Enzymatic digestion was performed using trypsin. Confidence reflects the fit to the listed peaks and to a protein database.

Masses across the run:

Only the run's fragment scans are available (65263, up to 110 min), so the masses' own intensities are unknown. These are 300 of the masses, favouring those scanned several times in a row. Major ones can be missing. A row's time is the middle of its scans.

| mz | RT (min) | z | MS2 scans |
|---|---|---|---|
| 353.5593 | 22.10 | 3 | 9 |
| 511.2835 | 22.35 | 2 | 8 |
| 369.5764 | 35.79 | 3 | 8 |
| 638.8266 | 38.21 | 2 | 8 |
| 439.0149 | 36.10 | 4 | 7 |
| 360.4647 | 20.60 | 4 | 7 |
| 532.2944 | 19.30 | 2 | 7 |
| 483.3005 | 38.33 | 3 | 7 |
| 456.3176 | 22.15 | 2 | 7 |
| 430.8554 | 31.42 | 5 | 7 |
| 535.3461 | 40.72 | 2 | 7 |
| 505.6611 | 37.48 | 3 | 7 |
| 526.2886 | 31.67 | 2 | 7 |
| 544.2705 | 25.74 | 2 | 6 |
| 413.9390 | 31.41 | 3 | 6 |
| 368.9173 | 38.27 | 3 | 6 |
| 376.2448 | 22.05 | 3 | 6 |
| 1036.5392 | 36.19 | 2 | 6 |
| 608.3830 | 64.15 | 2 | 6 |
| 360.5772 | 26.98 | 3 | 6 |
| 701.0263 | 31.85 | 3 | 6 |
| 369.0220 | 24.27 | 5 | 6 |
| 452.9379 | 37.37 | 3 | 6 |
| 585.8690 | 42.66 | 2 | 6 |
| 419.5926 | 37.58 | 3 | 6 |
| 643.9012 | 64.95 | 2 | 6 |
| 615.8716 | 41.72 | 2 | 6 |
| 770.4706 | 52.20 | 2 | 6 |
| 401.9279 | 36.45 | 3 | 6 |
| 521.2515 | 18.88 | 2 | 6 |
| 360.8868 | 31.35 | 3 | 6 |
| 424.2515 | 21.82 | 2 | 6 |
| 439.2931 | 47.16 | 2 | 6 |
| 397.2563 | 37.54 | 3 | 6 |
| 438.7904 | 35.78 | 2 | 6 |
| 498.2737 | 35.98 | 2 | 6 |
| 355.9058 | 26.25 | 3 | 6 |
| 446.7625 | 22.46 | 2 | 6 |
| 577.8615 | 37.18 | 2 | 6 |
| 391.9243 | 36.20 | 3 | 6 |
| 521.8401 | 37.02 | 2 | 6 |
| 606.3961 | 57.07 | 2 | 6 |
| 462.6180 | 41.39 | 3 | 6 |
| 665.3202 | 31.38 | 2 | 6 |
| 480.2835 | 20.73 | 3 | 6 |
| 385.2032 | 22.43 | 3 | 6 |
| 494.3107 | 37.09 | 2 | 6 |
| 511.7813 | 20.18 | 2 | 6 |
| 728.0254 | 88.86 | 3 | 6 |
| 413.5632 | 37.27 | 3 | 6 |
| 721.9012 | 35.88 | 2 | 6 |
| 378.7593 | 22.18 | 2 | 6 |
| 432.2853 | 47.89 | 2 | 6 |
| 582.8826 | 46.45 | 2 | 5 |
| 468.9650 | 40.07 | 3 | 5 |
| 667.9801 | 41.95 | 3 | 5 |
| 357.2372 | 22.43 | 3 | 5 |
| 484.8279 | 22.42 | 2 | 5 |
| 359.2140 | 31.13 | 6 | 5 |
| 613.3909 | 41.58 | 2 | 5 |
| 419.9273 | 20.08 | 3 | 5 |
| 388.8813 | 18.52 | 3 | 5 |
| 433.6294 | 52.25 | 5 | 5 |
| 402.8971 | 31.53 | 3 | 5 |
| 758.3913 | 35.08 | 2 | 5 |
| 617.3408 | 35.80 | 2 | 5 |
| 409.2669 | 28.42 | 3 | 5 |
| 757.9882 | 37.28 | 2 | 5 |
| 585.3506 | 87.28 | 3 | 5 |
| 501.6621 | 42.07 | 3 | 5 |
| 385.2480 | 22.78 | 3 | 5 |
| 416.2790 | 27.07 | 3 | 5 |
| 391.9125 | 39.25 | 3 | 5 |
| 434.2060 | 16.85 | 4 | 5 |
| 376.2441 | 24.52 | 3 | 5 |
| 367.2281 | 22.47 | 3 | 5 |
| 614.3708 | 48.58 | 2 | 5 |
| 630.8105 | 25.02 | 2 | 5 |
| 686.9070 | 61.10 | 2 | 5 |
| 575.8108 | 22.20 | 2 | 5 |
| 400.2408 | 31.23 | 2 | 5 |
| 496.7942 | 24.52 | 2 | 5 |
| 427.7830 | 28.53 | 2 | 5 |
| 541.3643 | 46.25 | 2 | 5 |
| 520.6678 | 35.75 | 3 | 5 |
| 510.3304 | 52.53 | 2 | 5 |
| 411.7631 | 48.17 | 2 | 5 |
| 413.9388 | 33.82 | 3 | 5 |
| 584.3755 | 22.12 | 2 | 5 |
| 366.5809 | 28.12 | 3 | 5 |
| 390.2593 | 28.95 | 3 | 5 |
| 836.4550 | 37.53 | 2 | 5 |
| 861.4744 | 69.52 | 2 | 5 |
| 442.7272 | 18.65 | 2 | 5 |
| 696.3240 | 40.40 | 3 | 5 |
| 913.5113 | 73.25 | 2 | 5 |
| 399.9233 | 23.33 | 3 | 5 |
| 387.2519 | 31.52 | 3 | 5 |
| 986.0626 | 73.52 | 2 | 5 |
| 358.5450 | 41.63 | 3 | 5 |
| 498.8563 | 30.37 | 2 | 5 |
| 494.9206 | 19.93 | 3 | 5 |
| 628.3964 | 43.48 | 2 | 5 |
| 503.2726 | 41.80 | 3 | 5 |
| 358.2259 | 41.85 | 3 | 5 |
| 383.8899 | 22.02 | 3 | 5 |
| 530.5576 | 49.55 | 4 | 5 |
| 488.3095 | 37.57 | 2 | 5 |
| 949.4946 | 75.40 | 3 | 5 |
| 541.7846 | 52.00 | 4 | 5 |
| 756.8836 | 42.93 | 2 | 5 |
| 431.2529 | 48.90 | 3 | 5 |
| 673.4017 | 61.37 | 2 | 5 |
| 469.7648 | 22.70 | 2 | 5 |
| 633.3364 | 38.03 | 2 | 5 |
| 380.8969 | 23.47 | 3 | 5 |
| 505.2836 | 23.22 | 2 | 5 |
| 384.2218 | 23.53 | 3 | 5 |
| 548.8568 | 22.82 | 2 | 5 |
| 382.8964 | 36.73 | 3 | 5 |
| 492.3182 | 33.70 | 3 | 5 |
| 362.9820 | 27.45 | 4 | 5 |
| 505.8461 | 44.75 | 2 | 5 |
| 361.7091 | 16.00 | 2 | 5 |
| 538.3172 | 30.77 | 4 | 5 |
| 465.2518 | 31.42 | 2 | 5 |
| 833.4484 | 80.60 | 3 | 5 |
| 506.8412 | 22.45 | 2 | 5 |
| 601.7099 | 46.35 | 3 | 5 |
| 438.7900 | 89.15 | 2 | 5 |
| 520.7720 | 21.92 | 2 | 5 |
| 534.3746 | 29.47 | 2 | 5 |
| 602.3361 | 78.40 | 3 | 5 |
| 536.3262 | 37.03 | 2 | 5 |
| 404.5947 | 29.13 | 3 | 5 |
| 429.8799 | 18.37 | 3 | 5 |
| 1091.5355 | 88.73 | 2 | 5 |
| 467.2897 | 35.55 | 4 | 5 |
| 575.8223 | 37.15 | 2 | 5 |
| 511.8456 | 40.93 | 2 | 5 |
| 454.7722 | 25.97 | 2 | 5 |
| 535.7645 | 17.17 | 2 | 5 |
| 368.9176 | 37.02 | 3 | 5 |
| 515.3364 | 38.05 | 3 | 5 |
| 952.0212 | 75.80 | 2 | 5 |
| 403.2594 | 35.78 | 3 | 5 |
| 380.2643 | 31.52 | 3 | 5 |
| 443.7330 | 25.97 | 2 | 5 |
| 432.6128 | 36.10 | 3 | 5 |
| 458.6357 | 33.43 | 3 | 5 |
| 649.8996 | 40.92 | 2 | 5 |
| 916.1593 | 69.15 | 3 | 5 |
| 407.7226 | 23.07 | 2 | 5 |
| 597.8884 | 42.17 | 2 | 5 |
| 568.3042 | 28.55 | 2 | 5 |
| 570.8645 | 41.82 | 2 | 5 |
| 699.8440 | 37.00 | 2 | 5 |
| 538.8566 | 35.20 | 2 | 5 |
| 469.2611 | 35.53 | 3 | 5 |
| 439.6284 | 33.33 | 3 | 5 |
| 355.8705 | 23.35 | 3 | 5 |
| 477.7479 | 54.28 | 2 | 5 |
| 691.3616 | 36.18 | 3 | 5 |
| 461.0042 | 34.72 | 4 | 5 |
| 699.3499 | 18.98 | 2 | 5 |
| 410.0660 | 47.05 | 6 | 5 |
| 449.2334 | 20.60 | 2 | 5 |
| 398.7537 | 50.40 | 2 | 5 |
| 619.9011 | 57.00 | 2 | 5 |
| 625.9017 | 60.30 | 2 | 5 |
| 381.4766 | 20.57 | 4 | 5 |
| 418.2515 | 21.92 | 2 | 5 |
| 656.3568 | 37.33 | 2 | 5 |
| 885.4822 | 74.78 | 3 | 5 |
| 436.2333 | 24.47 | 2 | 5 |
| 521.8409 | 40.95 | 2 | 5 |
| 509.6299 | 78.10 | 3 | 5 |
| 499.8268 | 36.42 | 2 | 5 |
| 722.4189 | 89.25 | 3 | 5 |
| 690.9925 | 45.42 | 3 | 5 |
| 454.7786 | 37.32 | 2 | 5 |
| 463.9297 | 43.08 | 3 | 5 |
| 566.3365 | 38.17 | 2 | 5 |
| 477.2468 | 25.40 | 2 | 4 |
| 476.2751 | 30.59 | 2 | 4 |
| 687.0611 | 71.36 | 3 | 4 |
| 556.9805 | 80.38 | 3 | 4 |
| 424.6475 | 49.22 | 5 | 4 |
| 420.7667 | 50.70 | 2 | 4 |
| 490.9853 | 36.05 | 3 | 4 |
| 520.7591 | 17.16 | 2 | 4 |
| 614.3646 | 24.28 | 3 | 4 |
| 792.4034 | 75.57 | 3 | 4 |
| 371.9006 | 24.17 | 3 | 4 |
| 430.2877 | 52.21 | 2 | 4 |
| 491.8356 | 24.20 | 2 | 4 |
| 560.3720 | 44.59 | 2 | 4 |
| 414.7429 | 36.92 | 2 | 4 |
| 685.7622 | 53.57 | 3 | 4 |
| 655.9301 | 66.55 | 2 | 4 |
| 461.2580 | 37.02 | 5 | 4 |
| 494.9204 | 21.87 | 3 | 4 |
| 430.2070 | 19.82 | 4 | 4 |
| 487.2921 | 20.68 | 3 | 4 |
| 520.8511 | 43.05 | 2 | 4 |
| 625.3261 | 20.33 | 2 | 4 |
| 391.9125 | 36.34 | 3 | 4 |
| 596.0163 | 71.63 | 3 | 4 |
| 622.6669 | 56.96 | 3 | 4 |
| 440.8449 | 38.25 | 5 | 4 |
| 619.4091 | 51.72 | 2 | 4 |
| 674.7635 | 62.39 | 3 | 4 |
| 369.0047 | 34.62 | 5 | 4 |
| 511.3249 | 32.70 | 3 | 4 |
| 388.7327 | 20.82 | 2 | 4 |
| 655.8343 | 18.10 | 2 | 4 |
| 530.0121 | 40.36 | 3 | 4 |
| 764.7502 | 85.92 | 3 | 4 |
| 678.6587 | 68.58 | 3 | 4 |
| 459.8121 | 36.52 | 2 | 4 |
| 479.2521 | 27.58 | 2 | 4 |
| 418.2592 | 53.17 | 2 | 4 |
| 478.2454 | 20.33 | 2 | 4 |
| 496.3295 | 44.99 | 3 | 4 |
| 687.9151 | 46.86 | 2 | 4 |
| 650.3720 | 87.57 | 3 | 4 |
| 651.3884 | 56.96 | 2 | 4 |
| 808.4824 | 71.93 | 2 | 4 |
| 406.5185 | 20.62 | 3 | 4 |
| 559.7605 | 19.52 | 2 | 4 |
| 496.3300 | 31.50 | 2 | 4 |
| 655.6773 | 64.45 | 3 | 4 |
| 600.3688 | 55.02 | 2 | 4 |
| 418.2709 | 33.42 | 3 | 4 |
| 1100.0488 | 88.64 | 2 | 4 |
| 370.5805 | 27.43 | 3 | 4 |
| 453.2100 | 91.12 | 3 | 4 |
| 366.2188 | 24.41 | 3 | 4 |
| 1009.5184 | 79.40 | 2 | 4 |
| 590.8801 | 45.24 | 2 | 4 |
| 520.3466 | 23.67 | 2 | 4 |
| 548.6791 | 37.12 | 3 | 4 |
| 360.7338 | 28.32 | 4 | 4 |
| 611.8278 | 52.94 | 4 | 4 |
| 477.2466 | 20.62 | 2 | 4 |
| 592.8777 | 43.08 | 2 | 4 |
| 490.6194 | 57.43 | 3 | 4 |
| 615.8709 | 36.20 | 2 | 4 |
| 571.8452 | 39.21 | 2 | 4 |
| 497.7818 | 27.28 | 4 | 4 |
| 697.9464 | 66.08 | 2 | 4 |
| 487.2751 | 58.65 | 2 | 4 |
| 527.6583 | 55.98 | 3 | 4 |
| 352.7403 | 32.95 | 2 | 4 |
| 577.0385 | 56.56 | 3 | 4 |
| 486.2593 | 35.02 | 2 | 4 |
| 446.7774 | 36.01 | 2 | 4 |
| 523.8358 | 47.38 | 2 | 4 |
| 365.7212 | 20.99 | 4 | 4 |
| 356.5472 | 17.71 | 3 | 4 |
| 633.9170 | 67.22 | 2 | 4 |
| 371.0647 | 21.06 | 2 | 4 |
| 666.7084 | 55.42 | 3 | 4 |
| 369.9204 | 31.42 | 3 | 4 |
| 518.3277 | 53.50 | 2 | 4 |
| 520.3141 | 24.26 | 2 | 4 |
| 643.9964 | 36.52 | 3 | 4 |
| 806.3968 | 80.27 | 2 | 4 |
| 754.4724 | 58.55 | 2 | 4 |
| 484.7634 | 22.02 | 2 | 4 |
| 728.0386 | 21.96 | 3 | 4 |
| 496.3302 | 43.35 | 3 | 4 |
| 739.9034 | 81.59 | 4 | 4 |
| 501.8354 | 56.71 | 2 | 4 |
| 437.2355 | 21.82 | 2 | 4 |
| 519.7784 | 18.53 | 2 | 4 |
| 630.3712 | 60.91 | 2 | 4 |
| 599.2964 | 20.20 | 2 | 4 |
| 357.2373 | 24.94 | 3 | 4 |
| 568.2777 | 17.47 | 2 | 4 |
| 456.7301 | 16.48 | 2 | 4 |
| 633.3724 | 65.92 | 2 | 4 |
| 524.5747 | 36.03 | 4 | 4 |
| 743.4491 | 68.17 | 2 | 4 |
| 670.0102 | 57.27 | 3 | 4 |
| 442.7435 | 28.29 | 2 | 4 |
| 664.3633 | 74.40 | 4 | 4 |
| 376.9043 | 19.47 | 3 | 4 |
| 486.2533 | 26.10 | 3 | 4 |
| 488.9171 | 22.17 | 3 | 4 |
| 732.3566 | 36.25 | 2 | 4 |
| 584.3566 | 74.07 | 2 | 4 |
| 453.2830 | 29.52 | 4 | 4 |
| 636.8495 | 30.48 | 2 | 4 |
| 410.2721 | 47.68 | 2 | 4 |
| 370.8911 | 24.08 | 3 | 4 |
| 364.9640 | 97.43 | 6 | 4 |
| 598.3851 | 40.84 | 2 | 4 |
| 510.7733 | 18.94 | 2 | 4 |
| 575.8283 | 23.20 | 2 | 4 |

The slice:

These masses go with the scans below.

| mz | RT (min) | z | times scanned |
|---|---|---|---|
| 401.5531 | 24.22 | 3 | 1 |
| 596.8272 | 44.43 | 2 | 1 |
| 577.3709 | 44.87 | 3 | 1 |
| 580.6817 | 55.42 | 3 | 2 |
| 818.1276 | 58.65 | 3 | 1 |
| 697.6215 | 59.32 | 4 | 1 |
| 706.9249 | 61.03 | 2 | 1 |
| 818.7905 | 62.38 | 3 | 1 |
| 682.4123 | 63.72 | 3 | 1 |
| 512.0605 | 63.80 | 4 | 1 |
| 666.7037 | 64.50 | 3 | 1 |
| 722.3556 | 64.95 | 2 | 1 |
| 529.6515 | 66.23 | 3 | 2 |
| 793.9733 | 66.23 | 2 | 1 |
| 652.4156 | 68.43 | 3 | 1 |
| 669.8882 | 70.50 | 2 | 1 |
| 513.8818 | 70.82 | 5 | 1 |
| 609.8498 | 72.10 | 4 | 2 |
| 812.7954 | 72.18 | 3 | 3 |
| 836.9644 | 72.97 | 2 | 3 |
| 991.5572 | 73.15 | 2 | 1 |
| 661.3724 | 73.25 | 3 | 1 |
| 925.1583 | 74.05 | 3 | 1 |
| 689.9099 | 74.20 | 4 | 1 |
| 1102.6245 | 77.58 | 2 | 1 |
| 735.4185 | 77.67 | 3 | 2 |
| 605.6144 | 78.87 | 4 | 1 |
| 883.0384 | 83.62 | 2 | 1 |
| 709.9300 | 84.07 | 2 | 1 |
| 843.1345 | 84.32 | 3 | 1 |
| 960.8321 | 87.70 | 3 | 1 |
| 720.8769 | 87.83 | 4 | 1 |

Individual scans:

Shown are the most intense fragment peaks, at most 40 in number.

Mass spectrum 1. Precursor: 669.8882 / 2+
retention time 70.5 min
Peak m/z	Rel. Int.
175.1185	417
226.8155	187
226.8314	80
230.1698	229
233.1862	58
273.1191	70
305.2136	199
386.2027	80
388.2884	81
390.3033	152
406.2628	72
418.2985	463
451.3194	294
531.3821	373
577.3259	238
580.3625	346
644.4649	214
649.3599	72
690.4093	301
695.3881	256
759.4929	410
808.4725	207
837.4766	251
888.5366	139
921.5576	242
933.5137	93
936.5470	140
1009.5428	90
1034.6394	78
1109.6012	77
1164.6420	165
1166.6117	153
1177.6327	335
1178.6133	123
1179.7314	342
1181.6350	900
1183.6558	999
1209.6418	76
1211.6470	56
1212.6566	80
Proposed peptide: [TMTpro]-TGNIFVLDR
Confidence in the match: 99%
Identified fragments:
y1+: 175.1185
y5+: 649.3599
y8+: 933.5137
b1+: 406.2628
b3+: 577.3259
b4+: 690.4093
b5+: 837.4766
b6+: 936.5470
y2-NH3+: 273.1191
y3-NH3+: 386.2027
whole tag: 305.2136

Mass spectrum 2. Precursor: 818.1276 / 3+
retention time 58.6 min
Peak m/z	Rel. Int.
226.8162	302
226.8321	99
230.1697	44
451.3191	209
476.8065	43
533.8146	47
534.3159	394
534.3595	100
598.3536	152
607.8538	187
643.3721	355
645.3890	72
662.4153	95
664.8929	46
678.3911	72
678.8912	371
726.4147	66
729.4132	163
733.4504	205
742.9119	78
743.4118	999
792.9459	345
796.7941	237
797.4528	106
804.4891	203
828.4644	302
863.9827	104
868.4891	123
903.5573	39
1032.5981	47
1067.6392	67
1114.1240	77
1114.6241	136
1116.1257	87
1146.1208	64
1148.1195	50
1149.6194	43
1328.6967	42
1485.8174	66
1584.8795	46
Proposed peptide: [TMTpro]-K[TMTpro]TNDFAAEVAAQM[Oxidation]K[TMTpro]
Confidence in the match: 99%
Identified fragments:
y1+: 451.3191
y2+: 598.3536
y3+: 726.4147
y4+: 797.4528
y5+: 868.4891
b3++: 476.8065
b4+: 1067.6392
b4++: 534.3159
b5++: 607.8538
b6++: 643.3721
b7++: 678.8912
b8+: 1485.8174
b8++: 743.4118
b9+: 1584.8795
b9++: 792.9459
b10++: 828.4644
b11++: 863.9827
y2-CH4SO+: 534.3595
y3-CH4SO+: 662.4153
y4-CH4SO+: 733.4504
y5-CH4SO+: 804.4891
y6-CH4SO+: 903.5573
y7-CH4SO+: 1032.5981
y8-H2O+: 1149.6194
p-CH4SO+++: 796.7941

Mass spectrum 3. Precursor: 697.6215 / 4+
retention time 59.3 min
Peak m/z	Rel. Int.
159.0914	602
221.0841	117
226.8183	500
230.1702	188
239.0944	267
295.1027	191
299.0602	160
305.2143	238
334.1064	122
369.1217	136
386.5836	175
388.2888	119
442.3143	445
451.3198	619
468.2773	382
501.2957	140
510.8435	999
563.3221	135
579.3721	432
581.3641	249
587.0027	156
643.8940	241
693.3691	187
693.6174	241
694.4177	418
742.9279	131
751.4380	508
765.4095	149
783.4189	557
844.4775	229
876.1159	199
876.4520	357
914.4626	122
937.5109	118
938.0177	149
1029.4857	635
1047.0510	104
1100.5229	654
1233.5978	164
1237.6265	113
Proposed peptide: [TMTpro]-YLDSMDAWNTEHHK[TMTpro]K[TMTpro]
Confidence in the match: 99%
Identified fragments:
y1+: 451.3198
y2++: 442.3143
y3++: 510.8435
y4++: 579.3721
y4+++: 386.5836
y5++: 643.8940
y6++: 694.4177
y7++: 751.4380
y7+++: 501.2957
y8++: 844.4775
y8+++: 563.3221
y9+++: 587.0027
y10++: 937.5109
b1+: 468.2773
b2+: 581.3641
b4+: 783.4189
b5+: 914.4626
b6+: 1029.4857
b7+: 1100.5229
y7-NH3++: 742.9279
b4-H2O+: 765.4095
p-NH3++++: 693.3691
internal DSM: 334.1064
Imm-W: 159.0914
whole tag: 305.2143
p-NH3++++ isotope: 693.6174
y10++ isotope: 938.0177

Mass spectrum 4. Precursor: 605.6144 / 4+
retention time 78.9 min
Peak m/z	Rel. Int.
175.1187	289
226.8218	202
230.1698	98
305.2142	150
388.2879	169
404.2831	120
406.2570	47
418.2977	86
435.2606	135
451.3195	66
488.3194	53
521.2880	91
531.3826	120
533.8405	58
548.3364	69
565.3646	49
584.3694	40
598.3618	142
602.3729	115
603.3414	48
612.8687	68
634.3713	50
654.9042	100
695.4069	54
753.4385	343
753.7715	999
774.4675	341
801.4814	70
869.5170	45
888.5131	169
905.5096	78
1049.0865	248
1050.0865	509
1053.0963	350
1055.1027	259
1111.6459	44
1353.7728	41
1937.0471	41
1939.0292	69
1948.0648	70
Proposed peptide: [TMTpro]-SEIK[TMTpro]ELLEFK[TMTpro]DR
Confidence in the match: 99%
Identified fragments:
y1+: 175.1187
y4+: 869.5170
y4++: 435.2606
y6+: 1111.6459
y7++: 612.8687
y8+: 1353.7728
b2+: 521.2880
b3+: 634.3713
b4++: 533.8405
b5++: 598.3618
b6++: 654.9042
whole tag: 305.2142

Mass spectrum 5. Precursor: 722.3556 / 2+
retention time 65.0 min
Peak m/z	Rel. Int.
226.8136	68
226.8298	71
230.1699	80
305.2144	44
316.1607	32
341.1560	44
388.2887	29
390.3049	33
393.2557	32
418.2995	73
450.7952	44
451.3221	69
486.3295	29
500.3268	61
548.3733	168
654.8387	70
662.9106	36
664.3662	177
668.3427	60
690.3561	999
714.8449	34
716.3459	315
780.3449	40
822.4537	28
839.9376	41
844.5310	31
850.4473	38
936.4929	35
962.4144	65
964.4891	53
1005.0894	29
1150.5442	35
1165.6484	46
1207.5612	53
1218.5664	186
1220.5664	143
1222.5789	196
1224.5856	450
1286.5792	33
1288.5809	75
Proposed peptide: [TMTpro]-LMDWNM[Oxidation]SAR
Confidence in the match: 90%
Identified fragments:
y6+: 780.3449
b1+: 418.2995
b3+: 664.3662
b4+: 850.4473
b5+: 964.4891
y3-NH3+: 316.1607
y6-CH4SO+: 716.3459
y8-CH4SO+: 962.4144
a1+: 390.3049
a4+: 822.4537
a5+: 936.4929
p-CH4SO++: 690.3561
whole tag: 305.2144

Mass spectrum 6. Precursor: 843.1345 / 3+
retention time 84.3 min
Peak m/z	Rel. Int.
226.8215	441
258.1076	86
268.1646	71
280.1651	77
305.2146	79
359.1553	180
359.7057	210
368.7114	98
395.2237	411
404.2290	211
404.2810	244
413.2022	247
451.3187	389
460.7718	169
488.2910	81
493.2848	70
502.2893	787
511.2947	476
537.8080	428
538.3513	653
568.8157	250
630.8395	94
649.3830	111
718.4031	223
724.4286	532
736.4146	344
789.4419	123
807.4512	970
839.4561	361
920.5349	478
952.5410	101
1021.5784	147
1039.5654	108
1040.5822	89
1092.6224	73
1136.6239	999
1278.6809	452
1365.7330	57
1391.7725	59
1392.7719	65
Proposed peptide: [TMTpro]-VTSGSALTAADIPSLDWSK[TMTpro]
Confidence in the match: 99%
Identified fragments:
y1+: 451.3187
y2+: 538.3513
y3+: 724.4286
y4+: 839.4561
y5+: 952.5410
y6+: 1039.5654
y7+: 1136.6239
y7++: 568.8157
b1+: 404.2810
b4+: 649.3830
b5+: 736.4146
b6+: 807.4512
b7+: 920.5349
b8+: 1021.5784
b9+: 1092.6224
b11+: 1278.6809
b12+: 1391.7725
b6-H2O+: 789.4419
internal AAD: 258.1076
internal TAAD: 359.1553
internal DIPS: 413.2022
whole tag: 305.2146
b12+ isotope: 1392.7719

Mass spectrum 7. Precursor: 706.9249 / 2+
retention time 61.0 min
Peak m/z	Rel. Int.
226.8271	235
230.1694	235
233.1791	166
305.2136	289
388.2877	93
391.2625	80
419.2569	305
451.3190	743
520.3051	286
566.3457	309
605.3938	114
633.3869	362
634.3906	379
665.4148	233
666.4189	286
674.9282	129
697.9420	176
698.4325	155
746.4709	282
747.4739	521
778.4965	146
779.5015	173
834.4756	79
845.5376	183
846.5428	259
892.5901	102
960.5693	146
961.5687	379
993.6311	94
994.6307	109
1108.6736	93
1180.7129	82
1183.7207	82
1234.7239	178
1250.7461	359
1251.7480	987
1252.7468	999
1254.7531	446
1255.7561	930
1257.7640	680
Proposed peptide: [TMTpro]-VALMDQK[TMTpro]
Confidence in the match: 30%
Other possibilities: [TMTpro]-VAIMDQK[TMTpro] (prob. 30%)
The I/L forms fit the peaks equally well.
Identified fragments, assuming the first:
y1+: 451.3190
b5+: 834.4756
whole tag: 305.2136
Likely also present: [TMTpro]-NTLLVDK[TMTpro]/2 at m/z 705.94, with b2+ 520.3051, y2+ 566.3457, b3+ 633.3869, y3+ 665.4148, b4+ 746.4709, y4+ 778.4965, b5+ 845.5376, b6+ 960.5693

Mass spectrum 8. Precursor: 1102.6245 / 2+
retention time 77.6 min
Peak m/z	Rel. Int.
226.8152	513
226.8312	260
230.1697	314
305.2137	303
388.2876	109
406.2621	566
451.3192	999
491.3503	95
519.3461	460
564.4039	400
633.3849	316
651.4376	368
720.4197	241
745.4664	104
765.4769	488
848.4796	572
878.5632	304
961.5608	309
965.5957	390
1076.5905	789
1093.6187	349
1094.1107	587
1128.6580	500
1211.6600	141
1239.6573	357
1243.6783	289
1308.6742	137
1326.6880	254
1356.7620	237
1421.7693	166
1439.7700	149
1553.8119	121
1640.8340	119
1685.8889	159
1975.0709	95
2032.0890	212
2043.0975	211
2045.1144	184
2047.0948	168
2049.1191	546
Proposed peptide: [TMTpro]-TINSQLDYSLNSLK[TMTpro]
Confidence in the match: 99%
Identified fragments:
y1+: 451.3192
y2+: 564.4039
y3+: 651.4376
y4+: 765.4769
y5+: 878.5632
y6+: 965.5957
y7+: 1128.6580
y8+: 1243.6783
y9+: 1356.7620
y12+: 1685.8889
b1+: 406.2621
b2+: 519.3461
b3+: 633.3849
b4+: 720.4197
b5+: 848.4796
b6+: 961.5608
b7+: 1076.5905
b8+: 1239.6573
b9+: 1326.6880
b10+: 1439.7700
b11+: 1553.8119
b12+: 1640.8340
b9-H2O+: 1308.6742
b10-H2O+: 1421.7693
a2+: 491.3503
a8+: 1211.6600
p-H2O++: 1093.6187
p-NH3++: 1094.1107
whole tag: 305.2137

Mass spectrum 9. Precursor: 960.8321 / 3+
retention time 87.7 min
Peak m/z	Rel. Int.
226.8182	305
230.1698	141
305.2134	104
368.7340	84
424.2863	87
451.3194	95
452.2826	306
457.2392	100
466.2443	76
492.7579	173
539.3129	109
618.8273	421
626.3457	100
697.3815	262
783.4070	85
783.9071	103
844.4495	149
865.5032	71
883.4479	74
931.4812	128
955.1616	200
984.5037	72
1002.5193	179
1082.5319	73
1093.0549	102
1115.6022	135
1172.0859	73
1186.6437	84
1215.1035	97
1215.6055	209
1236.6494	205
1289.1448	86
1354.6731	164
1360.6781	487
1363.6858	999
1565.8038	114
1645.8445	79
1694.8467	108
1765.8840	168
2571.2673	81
Proposed peptide: [TMTpro]-FSSAFSALAETLDNQEEREK[TMTpro]
Confidence in the match: 99%
Identified fragments:
y1+: 451.3194
y3++: 368.7340
y4+: 865.5032
y7+: 1236.6494
y7++: 618.8273
y10+: 1565.8038
y10++: 783.4070
y11+: 1694.8467
y12+: 1765.8840
y12++: 883.4479
y19++: 1215.1035
b1+: 452.2826
b2+: 539.3129
b3+: 626.3457
b4+: 697.3815
b5+: 844.4495
b6+: 931.4812
b7+: 1002.5193
b8+: 1115.6022
b9+: 1186.6437
b7-H2O+: 984.5037
a1+: 424.2863
p-NH3+++: 955.1616
whole tag: 305.2134
y10++ isotope: 783.9071
y19++ isotope: 1215.6055

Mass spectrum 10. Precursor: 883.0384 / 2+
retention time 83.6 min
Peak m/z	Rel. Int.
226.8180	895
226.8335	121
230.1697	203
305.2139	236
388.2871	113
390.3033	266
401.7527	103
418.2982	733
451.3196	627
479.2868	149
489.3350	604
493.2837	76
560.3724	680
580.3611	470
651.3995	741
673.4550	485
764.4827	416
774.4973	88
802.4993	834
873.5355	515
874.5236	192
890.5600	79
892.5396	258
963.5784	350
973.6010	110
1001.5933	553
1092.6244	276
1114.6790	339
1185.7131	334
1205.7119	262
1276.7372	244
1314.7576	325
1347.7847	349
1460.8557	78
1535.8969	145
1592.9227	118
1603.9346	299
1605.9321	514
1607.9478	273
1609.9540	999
Proposed peptide: [TMTpro]-LAALEAQLAEK[TMTpro]
Confidence in the match: 99%
Identified fragments:
y1+: 451.3196
y2+: 580.3611
y3+: 651.3995
y4+: 764.4827
y5+: 892.5396
y6+: 963.5784
y7+: 1092.6244
y8+: 1205.7119
y9+: 1276.7372
y10+: 1347.7847
b1+: 418.2982
b2+: 489.3350
b3+: 560.3724
b4+: 673.4550
b5+: 802.4993
b6+: 873.5355
b7+: 1001.5933
b8+: 1114.6790
b9+: 1185.7131
b10+: 1314.7576
a1+: 390.3033
a7+: 973.6010
p-NH3++: 874.5236
whole tag: 305.2139

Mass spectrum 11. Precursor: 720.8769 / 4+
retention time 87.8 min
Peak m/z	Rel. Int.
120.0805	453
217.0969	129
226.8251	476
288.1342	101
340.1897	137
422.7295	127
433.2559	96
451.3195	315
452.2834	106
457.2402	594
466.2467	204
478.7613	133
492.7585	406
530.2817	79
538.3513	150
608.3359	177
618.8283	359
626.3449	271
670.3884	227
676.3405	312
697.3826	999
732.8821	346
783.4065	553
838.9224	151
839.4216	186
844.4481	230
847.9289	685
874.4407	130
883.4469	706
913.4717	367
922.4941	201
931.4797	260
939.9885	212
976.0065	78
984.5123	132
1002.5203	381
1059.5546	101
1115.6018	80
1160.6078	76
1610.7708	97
Same neutral mass as scan 9, at another charge and at about the same time. Shared peaks include that scan's b5+, b6+, b7+, b8+, y1+, y7++, y10++ and y12++.
Proposed peptide: [TMTpro]-FSSAFSALAETLDNQEEREK[TMTpro]
Confidence in the match: 99%
Identified fragments:
y1+: 451.3195
y4++: 433.2559
y7++: 618.8283
y8++: 676.3405
y9++: 732.8821
y10++: 783.4065
y11++: 847.9289
y12++: 883.4469
y13++: 939.9885
b1+: 452.2834
b3+: 626.3449
b4+: 697.3826
b5+: 844.4481
b6+: 931.4797
b7+: 1002.5203
b8+: 1115.6018
y11-H2O++: 838.9224
y11-NH3++: 839.4216
y12-H2O++: 874.4407
b3-H2O+: 608.3359
b6-H2O+: 913.4717
b7-H2O+: 984.5123
Imm-F: 120.0805

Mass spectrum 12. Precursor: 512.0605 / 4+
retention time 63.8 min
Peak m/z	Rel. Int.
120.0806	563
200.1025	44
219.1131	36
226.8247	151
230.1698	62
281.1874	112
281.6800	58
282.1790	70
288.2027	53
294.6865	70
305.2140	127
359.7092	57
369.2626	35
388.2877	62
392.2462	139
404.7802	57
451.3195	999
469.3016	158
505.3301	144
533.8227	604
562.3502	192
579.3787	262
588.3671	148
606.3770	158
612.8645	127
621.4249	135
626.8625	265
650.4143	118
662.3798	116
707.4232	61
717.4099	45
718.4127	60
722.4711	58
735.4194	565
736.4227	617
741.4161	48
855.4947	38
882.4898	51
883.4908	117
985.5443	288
Proposed peptide: [TMTpro]-K[TMTpro]AEQ[Deamidated]WATGLK[TMTpro]
Confidence in the match: 99%
Identified fragments:
y1+: 451.3195
y3+: 621.4249
y4+: 722.4711
b1++: 369.2626
b2++: 404.7802
b3++: 469.3016
b4++: 533.8227
b5++: 626.8625
b6++: 662.3798
b8++: 741.4161
whole tag: 305.2140

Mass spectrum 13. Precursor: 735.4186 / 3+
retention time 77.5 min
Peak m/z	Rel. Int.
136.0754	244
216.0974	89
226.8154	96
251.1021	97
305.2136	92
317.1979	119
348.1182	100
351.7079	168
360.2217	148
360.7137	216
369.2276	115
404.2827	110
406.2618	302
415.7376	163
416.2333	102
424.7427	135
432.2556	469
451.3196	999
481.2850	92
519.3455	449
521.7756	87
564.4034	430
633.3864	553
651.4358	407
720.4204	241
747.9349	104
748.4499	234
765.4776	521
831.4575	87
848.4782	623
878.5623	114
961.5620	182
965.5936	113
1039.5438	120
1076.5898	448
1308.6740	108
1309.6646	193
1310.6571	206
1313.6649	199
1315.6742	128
The same neutral mass as scan 8, at another charge and at about the same time. The peaks in common include scan 8's b6+, b7+, y1+, y2+, y3+, y4+, y5+ and y6+.
Proposed peptide: [TMTpro]-TINSQLDYSLNSLK[TMTpro]
Confidence in the match: 99%
Identified fragments:
y1+: 451.3196
y2+: 564.4034
y3+: 651.4358
y4+: 765.4776
y5+: 878.5623
y6+: 965.5936
b1+: 406.2618
b2+: 519.3455
b3+: 633.3864
b4+: 720.4204
b5+: 848.4782
b6+: 961.5620
b7+: 1076.5898
y4-NH3+: 748.4499
b5-NH3+: 831.4575
b9-H2O+: 1308.6740
b9-NH3+: 1309.6646
internal SQ: 216.0974
internal YS: 251.1021
Imm-Y: 136.0754
whole tag: 305.2136
b9-NH3+ isotope: 1310.6571

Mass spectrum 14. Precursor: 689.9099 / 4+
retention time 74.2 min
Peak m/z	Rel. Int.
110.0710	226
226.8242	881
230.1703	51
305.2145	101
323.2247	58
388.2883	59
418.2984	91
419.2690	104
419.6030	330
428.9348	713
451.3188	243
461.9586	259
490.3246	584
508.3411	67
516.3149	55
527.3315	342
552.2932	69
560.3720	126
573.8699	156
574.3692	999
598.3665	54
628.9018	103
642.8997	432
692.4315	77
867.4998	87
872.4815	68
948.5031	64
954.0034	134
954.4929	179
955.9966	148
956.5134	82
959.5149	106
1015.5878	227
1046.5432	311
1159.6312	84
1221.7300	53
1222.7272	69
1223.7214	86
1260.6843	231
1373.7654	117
Proposed peptide: [TMTpro]-ELK[TMTpro]PAHVITISSNEILLDR
Confidence in the match: 98%
Identified fragments:
y4+: 516.3149
y7+: 872.4815
y8+: 959.5149
y9+: 1046.5432
y10+: 1159.6312
y11+: 1260.6843
y12+: 1373.7654
b3++: 490.3246
b5++: 574.3692
b6++: 642.8997
b6+++: 428.9348
b7++: 692.4315
b7+++: 461.9586
Imm-H: 110.0710
whole tag: 305.2145

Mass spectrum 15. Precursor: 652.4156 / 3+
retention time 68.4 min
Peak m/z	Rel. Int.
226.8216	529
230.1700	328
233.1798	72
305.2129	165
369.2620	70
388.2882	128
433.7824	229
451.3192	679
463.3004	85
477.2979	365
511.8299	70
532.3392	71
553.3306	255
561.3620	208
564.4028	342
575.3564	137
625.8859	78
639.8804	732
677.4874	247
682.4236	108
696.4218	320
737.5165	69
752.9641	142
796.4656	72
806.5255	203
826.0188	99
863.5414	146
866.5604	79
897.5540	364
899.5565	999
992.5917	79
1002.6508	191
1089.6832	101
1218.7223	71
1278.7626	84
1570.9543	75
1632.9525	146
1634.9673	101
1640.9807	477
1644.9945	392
Proposed peptide: [TMTpro]-K[TMTpro]ESPVELLK[TMTpro]
Confidence in the match: 99%
Identified fragments:
y1+: 451.3192
y2+: 564.4028
y3+: 677.4874
y4+: 806.5255
y6+: 1002.6508
y7+: 1089.6832
y8+: 1218.7223
b1+: 737.5165
b1++: 369.2620
b2+: 866.5604
b2++: 433.7824
b3++: 477.2979
b5++: 575.3564
b6+: 1278.7626
b6++: 639.8804
b7++: 696.4218
b8++: 752.9641
whole tag: 305.2129

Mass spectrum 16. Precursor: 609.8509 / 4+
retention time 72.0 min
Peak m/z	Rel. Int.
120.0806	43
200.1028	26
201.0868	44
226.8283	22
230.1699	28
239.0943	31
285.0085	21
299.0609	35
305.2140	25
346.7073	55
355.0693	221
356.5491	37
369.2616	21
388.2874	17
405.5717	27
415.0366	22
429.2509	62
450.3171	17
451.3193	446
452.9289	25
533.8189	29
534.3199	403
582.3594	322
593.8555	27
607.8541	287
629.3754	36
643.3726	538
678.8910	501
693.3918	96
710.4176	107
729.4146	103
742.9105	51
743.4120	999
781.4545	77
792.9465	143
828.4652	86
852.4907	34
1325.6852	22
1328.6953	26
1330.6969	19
Compared with scan 2, the neutral mass is about 15.99 Da lighter. Shared peaks include that scan's b4++, b5++, b6++, b7++, b8++, b9++, b10++ and y1+. Shifted by that mass: that scan's y2+ to 582.3594, y3+ to 710.4176, y4+ to 781.4545, y5+ to 852.4907.
Proposed peptide: [TMTpro]-K[TMTpro]TNDFAAEVAAQMK[TMTpro]
Confidence in the match: 99%
Identified fragments:
y1+: 451.3193
y2+: 582.3594
y3+: 710.4176
y4+: 781.4545
y5+: 852.4907
b1++: 369.2616
b4++: 534.3199
b5++: 607.8541
b6++: 643.3726
b7++: 678.8910
b8++: 743.4120
b9++: 792.9465
b10++: 828.4652
y3-NH3+: 693.3918
internal AQ: 200.1028
internal AE: 201.0868
Imm-F: 120.0806
whole tag: 305.2140

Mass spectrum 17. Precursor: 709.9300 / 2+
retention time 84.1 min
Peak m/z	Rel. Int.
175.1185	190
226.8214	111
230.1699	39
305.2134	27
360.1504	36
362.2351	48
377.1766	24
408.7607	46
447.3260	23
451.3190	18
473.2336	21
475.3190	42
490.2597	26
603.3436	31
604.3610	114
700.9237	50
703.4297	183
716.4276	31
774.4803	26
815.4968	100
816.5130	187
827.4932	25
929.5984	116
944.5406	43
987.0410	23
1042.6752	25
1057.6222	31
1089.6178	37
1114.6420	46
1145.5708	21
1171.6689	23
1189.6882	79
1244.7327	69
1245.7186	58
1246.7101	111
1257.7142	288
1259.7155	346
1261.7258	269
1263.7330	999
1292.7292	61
Proposed peptide: [TMTpro]-GIEVLLLSDR
Confidence in the match: 99%
Identified fragments:
y1+: 175.1185
y3+: 377.1766
y4+: 490.2597
y5+: 603.3436
y6+: 716.4276
y7+: 815.4968
y8+: 944.5406
y9+: 1057.6222
b1+: 362.2351
b2+: 475.3190
b3+: 604.3610
b4+: 703.4297
b5+: 816.5130
b6+: 929.5984
b7+: 1042.6752
b9+: 1244.7327
y3-NH3+: 360.1504
y4-NH3+: 473.2336
a2+: 447.3260
p-H2O++: 700.9237
whole tag: 305.2134

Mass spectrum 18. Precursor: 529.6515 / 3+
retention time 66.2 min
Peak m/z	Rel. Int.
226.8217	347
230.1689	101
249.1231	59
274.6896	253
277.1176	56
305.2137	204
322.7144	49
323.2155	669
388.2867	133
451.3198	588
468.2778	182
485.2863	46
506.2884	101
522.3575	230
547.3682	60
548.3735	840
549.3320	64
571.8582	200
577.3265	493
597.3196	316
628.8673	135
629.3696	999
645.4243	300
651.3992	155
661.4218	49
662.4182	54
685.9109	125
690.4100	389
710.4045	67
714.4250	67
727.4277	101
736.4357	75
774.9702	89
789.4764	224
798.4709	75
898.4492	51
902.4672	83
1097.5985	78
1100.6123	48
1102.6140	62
Proposed peptide: [TMTpro]-SNALVFEAK[TMTpro]
Confidence in the match: 99%
Identified fragments:
y1+: 451.3198
y2+: 522.3575
y3+: 651.3992
y4+: 798.4709
b2+: 506.2884
b3+: 577.3265
b4+: 690.4100
b5+: 789.4764
a3+: 549.3320
a4+: 662.4182
whole tag: 305.2137

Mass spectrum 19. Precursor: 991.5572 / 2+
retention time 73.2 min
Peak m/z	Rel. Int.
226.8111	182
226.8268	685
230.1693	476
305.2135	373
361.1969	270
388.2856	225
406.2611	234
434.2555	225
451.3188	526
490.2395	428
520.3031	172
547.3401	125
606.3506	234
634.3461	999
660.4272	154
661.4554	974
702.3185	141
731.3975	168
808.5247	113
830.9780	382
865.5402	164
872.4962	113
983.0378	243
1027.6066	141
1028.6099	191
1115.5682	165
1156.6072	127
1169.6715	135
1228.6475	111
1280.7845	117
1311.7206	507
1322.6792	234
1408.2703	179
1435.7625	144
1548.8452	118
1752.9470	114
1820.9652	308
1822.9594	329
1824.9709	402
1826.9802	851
Proposed peptide: [TMTpro]-ELLGMK[TMTpro]PDEWR
Confidence in the match: 99%
Identified fragments:
y2+: 361.1969
y3+: 490.2395
y5+: 702.3185
y8+: 1322.6792
y9+: 1435.7625
y10+: 1548.8452
b1+: 434.2555
b2+: 547.3401
b3+: 660.4272
b6+: 1280.7845
a1+: 406.2611
p-NH3++: 983.0378
whole tag: 305.2135

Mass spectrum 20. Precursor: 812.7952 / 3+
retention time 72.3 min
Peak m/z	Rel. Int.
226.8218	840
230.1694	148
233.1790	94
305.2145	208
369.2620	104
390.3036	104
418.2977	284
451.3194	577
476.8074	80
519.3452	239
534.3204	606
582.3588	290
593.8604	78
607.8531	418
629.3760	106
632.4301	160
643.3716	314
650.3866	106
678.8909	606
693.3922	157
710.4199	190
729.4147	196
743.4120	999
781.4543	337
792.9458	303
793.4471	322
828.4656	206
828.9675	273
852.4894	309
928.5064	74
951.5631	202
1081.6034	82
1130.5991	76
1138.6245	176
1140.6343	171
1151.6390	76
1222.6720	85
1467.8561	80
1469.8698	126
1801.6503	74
Same neutral mass as scan 16, in a different charge state and at about the same time. Shared peaks include that scan's b8++, b9++, b10++, y1+, y2+, y3+, y4+ and y5+.
Proposed peptide: [TMTpro]-K[TMTpro]TNDFAAEVAAQMK[TMTpro]
Confidence in the match: 99%
Identified fragments:
y1+: 451.3194
y2+: 582.3588
y3+: 710.4199
y4+: 781.4543
y5+: 852.4894
y6+: 951.5631
y8+: 1151.6390
y9+: 1222.6720
b1++: 369.2620
b3++: 476.8074
b4++: 534.3204
b5++: 607.8531
b6++: 643.3716
b7++: 678.8909
b8++: 743.4120
b9++: 792.9458
b10++: 828.4656
y3-NH3+: 693.3922
whole tag: 305.2145
b9++ isotope: 793.4471
b10++ isotope: 828.9675

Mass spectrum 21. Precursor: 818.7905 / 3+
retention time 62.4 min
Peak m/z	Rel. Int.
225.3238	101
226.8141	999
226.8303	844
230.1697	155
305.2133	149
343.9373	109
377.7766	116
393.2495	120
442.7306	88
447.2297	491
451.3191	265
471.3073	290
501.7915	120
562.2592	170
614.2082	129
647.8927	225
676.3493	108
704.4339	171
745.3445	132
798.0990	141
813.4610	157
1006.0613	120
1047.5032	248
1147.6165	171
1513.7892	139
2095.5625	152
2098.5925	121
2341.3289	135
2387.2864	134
Proposed peptide: [TMTpro]-GFK[TMTpro]PQQIAATELN[Deamidated]GNTR
Confidence in the match: 90%
Identified fragments:
y4+: 447.2297
y5+: 562.2592
y10+: 1047.5032
b3++: 471.3073
b6++: 647.8927
b7++: 704.4339
whole tag: 305.2133

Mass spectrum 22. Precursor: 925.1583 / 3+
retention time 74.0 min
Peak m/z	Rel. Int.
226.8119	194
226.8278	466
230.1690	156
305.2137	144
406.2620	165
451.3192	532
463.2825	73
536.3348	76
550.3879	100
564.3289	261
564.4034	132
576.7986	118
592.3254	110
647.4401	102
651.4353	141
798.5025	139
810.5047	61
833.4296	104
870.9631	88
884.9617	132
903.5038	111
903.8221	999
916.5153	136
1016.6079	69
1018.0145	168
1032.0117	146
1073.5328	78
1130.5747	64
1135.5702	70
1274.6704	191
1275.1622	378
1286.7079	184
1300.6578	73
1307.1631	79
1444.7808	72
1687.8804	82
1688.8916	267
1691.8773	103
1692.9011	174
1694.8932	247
Proposed peptide: [TMTpro]-TGEQFERPVTVGYMYM[Oxidation]LK[TMTpro]
Confidence in the match: 80%
Other possibilities: [TMTpro]-TGEQFERPVTVGYM[Oxidation]YMLK[TMTpro] (prob. 10%)
The peaks do not settle the modification site.
Identified fragments, assuming the first:
y1+: 451.3192
y2+: 564.4034
b1+: 406.2620
b2+: 463.2825
b3+: 592.3254
b7++: 576.7986
b13++: 884.9617
b15++: 1032.0117
y3-CH4SO+: 647.4401
y4-CH4SO+: 810.5047
b7-NH3+: 1135.5702
a3+: 564.3289
p-CH4SO+++: 903.8221
whole tag: 305.2137
Likely also present: [TMTpro]-TGTPGDFAFTVK[TMTpro]/2 at m/z 925.02, with y2+ 550.3879, y3+ 651.4353, y4+ 798.5025, b6+ 833.4296, y6+ 1016.6079

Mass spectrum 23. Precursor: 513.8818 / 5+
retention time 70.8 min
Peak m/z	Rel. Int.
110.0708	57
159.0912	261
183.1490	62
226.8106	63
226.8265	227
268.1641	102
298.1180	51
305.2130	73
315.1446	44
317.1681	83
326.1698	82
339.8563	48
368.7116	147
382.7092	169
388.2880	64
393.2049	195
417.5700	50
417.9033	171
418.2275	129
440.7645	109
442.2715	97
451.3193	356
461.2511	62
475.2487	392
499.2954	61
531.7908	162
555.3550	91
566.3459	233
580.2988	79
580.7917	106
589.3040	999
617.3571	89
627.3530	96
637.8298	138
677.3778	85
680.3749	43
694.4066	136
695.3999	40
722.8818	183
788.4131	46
Proposed peptide: [TMTpro]-GHQHANLDPLGLWQQDK[TMTpro]
Confidence in the match: 99%
Identified fragments:
y1+: 451.3193
y2+: 566.3459
y3+: 694.4066
b2+: 499.2954
b3+: 627.3530
b4++: 382.7092
b5++: 418.2275
b6++: 475.2487
b6+++: 317.1681
b7++: 531.7908
b8++: 589.3040
b8+++: 393.2049
b9++: 637.8298
b11++: 722.8818
y3-NH3+: 677.3778
b8-H2O++: 580.2988
b8-NH3++: 580.7917
internal PLG: 268.1641
internal WQ: 315.1446
internal LDP: 326.1698
Imm-H: 110.0708
Imm-W: 159.0912
whole tag: 305.2130

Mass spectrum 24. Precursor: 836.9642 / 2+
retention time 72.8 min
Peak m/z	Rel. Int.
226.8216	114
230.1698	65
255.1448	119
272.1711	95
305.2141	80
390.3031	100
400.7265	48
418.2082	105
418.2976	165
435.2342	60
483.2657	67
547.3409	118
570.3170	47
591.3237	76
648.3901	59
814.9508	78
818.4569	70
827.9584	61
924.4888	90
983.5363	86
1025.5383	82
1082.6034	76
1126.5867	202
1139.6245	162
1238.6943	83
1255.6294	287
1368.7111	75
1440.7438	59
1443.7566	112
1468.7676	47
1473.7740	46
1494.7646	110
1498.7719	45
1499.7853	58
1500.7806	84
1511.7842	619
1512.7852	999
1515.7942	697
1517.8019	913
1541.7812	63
Proposed peptide: [TMTpro]-LETTSFVGVYPR
Confidence in the match: 99%
Identified fragments:
y2+: 272.1711
y3+: 435.2342
y5+: 591.3237
y8+: 924.4888
y9+: 1025.5383
y10+: 1126.5867
y11+: 1255.6294
b1+: 418.2976
b2+: 547.3409
b3+: 648.3901
b6+: 983.5363
b7+: 1082.6034
b8+: 1139.6245
b9+: 1238.6943
y2-NH3+: 255.1448
y3-NH3+: 418.2082
b5-H2O+: 818.4569
a1+: 390.3031
p-H2O++: 827.9584
whole tag: 305.2141

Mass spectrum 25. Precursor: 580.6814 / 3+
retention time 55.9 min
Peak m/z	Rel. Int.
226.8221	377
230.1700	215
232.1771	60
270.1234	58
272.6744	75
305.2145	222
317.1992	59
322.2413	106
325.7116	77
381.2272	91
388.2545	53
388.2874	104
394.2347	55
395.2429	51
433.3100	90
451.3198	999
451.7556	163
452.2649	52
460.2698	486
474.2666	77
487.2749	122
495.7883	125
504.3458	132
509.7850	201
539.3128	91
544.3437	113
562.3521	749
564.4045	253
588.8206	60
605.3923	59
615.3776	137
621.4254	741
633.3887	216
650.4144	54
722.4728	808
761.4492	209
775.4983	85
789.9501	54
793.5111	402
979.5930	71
Against scan 12, this peptide measures about 305.19 Da lighter. Recurring here: that scan's y1+, y3+ and y4+. Shifted by that mass, divided by the ion's charge: scan 12's b4++ to 381.2272, b5++ to 474.2666, b6++ to 509.7850, b8++ to 588.8206.
Proposed peptide: [TMTpro]-KAEQWATGLK[TMTpro]
Confidence in the match: 65%
Other possibilities: K[TMTpro]AEQWATGLK[TMTpro] (prob. 30%)
The peaks do not settle the modification site.
Identified fragments, assuming the first:
y1+: 451.3198
y2+: 564.4045
y3+: 621.4254
y4+: 722.4728
y5+: 793.5111
y6+: 979.5930
b1+: 433.3100
b2+: 504.3458
b3+: 633.3887
b3++: 317.1992
b4+: 761.4492
b4++: 381.2272
b5++: 474.2666
b6++: 509.7850
b8++: 588.8206
y5-H2O+: 775.4983
y5-H2O++: 388.2545
b3-H2O+: 615.3776
a3+: 605.3923
whole tag: 305.2145

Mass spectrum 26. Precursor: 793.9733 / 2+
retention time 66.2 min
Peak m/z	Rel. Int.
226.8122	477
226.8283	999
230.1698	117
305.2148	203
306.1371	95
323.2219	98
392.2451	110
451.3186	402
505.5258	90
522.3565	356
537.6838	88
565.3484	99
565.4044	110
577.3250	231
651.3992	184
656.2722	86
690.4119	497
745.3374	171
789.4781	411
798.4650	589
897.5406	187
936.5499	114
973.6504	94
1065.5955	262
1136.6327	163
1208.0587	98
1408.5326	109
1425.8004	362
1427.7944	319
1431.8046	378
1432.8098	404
The same neutral mass as scan 18, in a different charge state and at about the same time. Shared peaks include that scan's b3+, b4+, b5+, y1+, y2+, y3+ and y4+.
Proposed peptide: [TMTpro]-SNALVFEAK[TMTpro]
Confidence in the match: 99%
Identified fragments:
y1+: 451.3186
y2+: 522.3565
y3+: 651.3992
y4+: 798.4650
y5+: 897.5406
b1+: 392.2451
b3+: 577.3250
b4+: 690.4119
b5+: 789.4781
b6+: 936.5499
b7+: 1065.5955
b8+: 1136.6327
whole tag: 305.2148

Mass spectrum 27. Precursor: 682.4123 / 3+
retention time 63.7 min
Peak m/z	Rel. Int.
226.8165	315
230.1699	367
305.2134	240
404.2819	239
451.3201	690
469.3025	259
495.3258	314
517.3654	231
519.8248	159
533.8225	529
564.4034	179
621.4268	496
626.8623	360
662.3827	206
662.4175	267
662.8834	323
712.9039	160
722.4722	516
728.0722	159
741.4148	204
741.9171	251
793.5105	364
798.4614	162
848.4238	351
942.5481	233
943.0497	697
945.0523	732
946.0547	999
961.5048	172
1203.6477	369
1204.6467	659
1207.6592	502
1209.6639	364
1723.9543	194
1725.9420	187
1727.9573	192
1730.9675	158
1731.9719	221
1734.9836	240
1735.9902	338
Same neutral mass as scan 12, at another charge and at about the same time. The peaks in common include that scan's b3++, b4++, b5++, b6++, b8++, y1+, y3+ and y4+.
Proposed peptide: [TMTpro]-K[TMTpro]AEQ[Deamidated]WATGLK[TMTpro]
Confidence in the match: 99%
Identified fragments:
y1+: 451.3201
y2+: 564.4034
y3+: 621.4268
y4+: 722.4722
y5+: 793.5105
b3++: 469.3025
b4++: 533.8225
b5++: 626.8623
b6++: 662.3827
b7++: 712.9039
b8++: 741.4148
whole tag: 305.2134
b6++ isotope: 662.8834
b8++ isotope: 741.9171

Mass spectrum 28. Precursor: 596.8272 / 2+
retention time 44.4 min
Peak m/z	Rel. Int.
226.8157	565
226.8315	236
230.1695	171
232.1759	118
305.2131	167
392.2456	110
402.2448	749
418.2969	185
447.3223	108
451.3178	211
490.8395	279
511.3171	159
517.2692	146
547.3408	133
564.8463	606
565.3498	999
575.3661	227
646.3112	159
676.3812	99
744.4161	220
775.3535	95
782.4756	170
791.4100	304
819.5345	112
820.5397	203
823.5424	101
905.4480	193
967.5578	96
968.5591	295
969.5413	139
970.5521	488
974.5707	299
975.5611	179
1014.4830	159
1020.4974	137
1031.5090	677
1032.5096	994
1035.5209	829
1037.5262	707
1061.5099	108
Proposed peptide: [TMTpro]-IEEDNLR
Confidence in the match: 99%
Identified fragments:
y3+: 402.2448
y4+: 517.2692
y5+: 646.3112
y6+: 775.3535
b1+: 418.2969
b2+: 547.3408
b3+: 676.3812
b4+: 791.4100
b5+: 905.4480
whole tag: 305.2131

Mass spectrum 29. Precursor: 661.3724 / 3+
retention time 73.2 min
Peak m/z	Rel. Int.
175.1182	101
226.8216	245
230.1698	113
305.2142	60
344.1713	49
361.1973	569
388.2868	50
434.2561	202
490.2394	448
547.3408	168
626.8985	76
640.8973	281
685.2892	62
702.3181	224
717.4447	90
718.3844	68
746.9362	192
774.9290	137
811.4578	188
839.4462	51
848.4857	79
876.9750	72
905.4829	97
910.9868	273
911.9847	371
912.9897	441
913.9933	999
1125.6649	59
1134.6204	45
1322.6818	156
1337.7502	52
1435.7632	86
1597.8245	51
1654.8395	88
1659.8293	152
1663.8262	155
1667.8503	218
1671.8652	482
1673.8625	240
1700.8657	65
The same neutral mass as scan 19, in a different charge state and at about the same time. Shared peaks include that scan's b1+, b2+, y2+, y3+, y5+, y8+ and y9+.
Proposed peptide: [TMTpro]-ELLGMK[TMTpro]PDEWR
Confidence in the match: 99%
Identified fragments:
y1+: 175.1182
y2+: 361.1973
y3+: 490.2394
y5+: 702.3181
y6+: 1134.6204
y8+: 1322.6818
y9+: 1435.7632
y9++: 718.3844
y10++: 774.9290
b1+: 434.2561
b2+: 547.3408
b4+: 717.4447
b5+: 848.4857
b6++: 640.8973
b8++: 746.9362
b9++: 811.4578
y2-NH3+: 344.1713
y5-NH3+: 685.2892
whole tag: 305.2142

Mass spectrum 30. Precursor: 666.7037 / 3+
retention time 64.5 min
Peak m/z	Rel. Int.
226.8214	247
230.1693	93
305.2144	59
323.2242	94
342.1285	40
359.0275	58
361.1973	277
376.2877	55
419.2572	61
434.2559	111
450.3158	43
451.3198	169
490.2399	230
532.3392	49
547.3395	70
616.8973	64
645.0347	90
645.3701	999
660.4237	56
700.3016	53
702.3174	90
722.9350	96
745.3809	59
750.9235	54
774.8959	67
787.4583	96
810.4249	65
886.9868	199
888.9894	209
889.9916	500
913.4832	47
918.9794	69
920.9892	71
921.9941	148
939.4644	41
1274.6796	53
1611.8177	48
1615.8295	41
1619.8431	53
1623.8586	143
Relative to scan 19, this peptide measures about 15.99 Da heavier. Shared peaks include scan 19's b1+, b2+, b3+, y2+, y3+ and y5+.
Proposed peptide: [TMTpro]-ELLGM[Oxidation]K[TMTpro]PDEWR
Confidence in the match: 99%
Identified fragments:
y2+: 361.1973
y3+: 490.2399
y5+: 702.3174
b1+: 434.2559
b2+: 547.3395
b3+: 660.4237
y8-CH4SO+: 1274.6796
p-CH4SO+++: 645.3701
whole tag: 305.2144

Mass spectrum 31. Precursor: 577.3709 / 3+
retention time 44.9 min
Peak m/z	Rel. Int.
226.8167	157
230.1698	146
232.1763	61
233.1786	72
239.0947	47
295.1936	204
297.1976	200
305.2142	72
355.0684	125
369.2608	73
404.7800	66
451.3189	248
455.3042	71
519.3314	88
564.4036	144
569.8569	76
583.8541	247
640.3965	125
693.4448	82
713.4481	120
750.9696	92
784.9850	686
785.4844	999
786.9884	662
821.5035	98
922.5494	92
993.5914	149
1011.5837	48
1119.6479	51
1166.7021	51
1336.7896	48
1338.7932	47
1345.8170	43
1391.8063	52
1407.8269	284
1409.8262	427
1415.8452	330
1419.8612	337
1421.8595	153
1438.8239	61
Proposed peptide: [TMTpro]-K[TMTpro]ATQELK[TMTpro]
Confidence in the match: 99%
Identified fragments:
y1+: 451.3189
y2+: 564.4036
y3+: 693.4448
y4+: 821.5035
y5+: 922.5494
y6+: 993.5914
b1++: 369.2608
b2++: 404.7800
b3++: 455.3042
b4++: 519.3314
b5+: 1166.7021
b5++: 583.8541
b6++: 640.3965
whole tag: 305.2142

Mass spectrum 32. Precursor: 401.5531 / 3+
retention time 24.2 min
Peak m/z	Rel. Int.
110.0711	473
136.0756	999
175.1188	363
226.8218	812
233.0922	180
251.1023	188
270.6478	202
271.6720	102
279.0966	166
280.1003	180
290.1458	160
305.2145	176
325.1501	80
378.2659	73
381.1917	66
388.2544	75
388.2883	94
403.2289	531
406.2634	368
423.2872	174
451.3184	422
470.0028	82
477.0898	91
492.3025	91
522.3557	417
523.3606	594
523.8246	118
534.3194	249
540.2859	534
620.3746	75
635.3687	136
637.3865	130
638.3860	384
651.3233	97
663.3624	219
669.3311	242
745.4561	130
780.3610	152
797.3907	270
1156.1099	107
Proposed peptide: [TMTpro]-TQEHLDR
Confidence in the match: 99%
Identified fragments:
y1+: 175.1188
y2+: 290.1458
y3+: 403.2289
y4+: 540.2859
y4++: 270.6478
y5+: 669.3311
y6+: 797.3907
b1+: 406.2634
b2+: 534.3194
b3+: 663.3624
y5-H2O+: 651.3233
y6-NH3+: 780.3610
a1+: 378.2659
a3+: 635.3687
Imm-H: 110.0711
whole tag: 305.2145

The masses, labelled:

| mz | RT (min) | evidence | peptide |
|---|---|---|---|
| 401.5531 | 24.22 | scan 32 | [TMTpro]-TQEHLDR |
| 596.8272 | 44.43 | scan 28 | [TMTpro]-IEEDNLR |
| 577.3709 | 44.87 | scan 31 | [TMTpro]-K[TMTpro]ATQELK[TMTpro] |
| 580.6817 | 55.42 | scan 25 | [TMTpro]-KAEQWATGLK[TMTpro] (site uncertain) |
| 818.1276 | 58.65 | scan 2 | [TMTpro]-K[TMTpro]TNDFAAEVAAQM[Oxidation]K[TMTpro] |
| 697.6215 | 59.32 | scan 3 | [TMTpro]-YLDSMDAWNTEHHK[TMTpro]K[TMTpro] |
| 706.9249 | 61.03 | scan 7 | [TMTpro]-VALMDQK[TMTpro] (only a guess) |
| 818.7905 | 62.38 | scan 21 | [TMTpro]-GFK[TMTpro]PQQIAATELN[Deamidated]GNTR |
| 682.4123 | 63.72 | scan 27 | [TMTpro]-K[TMTpro]AEQ[Deamidated]WATGLK[TMTpro] |
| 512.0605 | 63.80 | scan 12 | [TMTpro]-K[TMTpro]AEQ[Deamidated]WATGLK[TMTpro] |
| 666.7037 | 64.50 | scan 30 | [TMTpro]-ELLGM[Oxidation]K[TMTpro]PDEWR |
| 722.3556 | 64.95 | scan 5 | [TMTpro]-LMDWNM[Oxidation]SAR |
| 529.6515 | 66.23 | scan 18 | [TMTpro]-SNALVFEAK[TMTpro] |
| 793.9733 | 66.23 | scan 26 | [TMTpro]-SNALVFEAK[TMTpro] |
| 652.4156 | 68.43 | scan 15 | [TMTpro]-K[TMTpro]ESPVELLK[TMTpro] |
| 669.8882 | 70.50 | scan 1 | [TMTpro]-TGNIFVLDR |
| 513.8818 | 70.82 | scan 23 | [TMTpro]-GHQHANLDPLGLWQQDK[TMTpro] |
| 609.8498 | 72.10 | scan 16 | [TMTpro]-K[TMTpro]TNDFAAEVAAQMK[TMTpro] |
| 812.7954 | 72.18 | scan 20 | [TMTpro]-K[TMTpro]TNDFAAEVAAQMK[TMTpro] |
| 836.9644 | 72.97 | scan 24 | [TMTpro]-LETTSFVGVYPR |
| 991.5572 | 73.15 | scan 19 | [TMTpro]-ELLGMK[TMTpro]PDEWR |
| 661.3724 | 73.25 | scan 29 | [TMTpro]-ELLGMK[TMTpro]PDEWR |
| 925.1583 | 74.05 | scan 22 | [TMTpro]-TGEQFERPVTVGYMYM[Oxidation]LK[TMTpro] (site uncertain) |
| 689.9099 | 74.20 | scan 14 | [TMTpro]-ELK[TMTpro]PAHVITISSNEILLDR |
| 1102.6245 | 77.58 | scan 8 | [TMTpro]-TINSQLDYSLNSLK[TMTpro] |
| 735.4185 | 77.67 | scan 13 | [TMTpro]-TINSQLDYSLNSLK[TMTpro] |
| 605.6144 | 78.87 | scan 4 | [TMTpro]-SEIK[TMTpro]ELLEFK[TMTpro]DR |
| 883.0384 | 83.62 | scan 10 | [TMTpro]-LAALEAQLAEK[TMTpro] |
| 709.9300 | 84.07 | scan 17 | [TMTpro]-GIEVLLLSDR |
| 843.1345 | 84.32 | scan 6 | [TMTpro]-VTSGSALTAADIPSLDWSK[TMTpro] |
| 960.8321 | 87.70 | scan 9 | [TMTpro]-FSSAFSALAETLDNQEEREK[TMTpro] |
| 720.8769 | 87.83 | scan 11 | [TMTpro]-FSSAFSALAETLDNQEEREK[TMTpro] |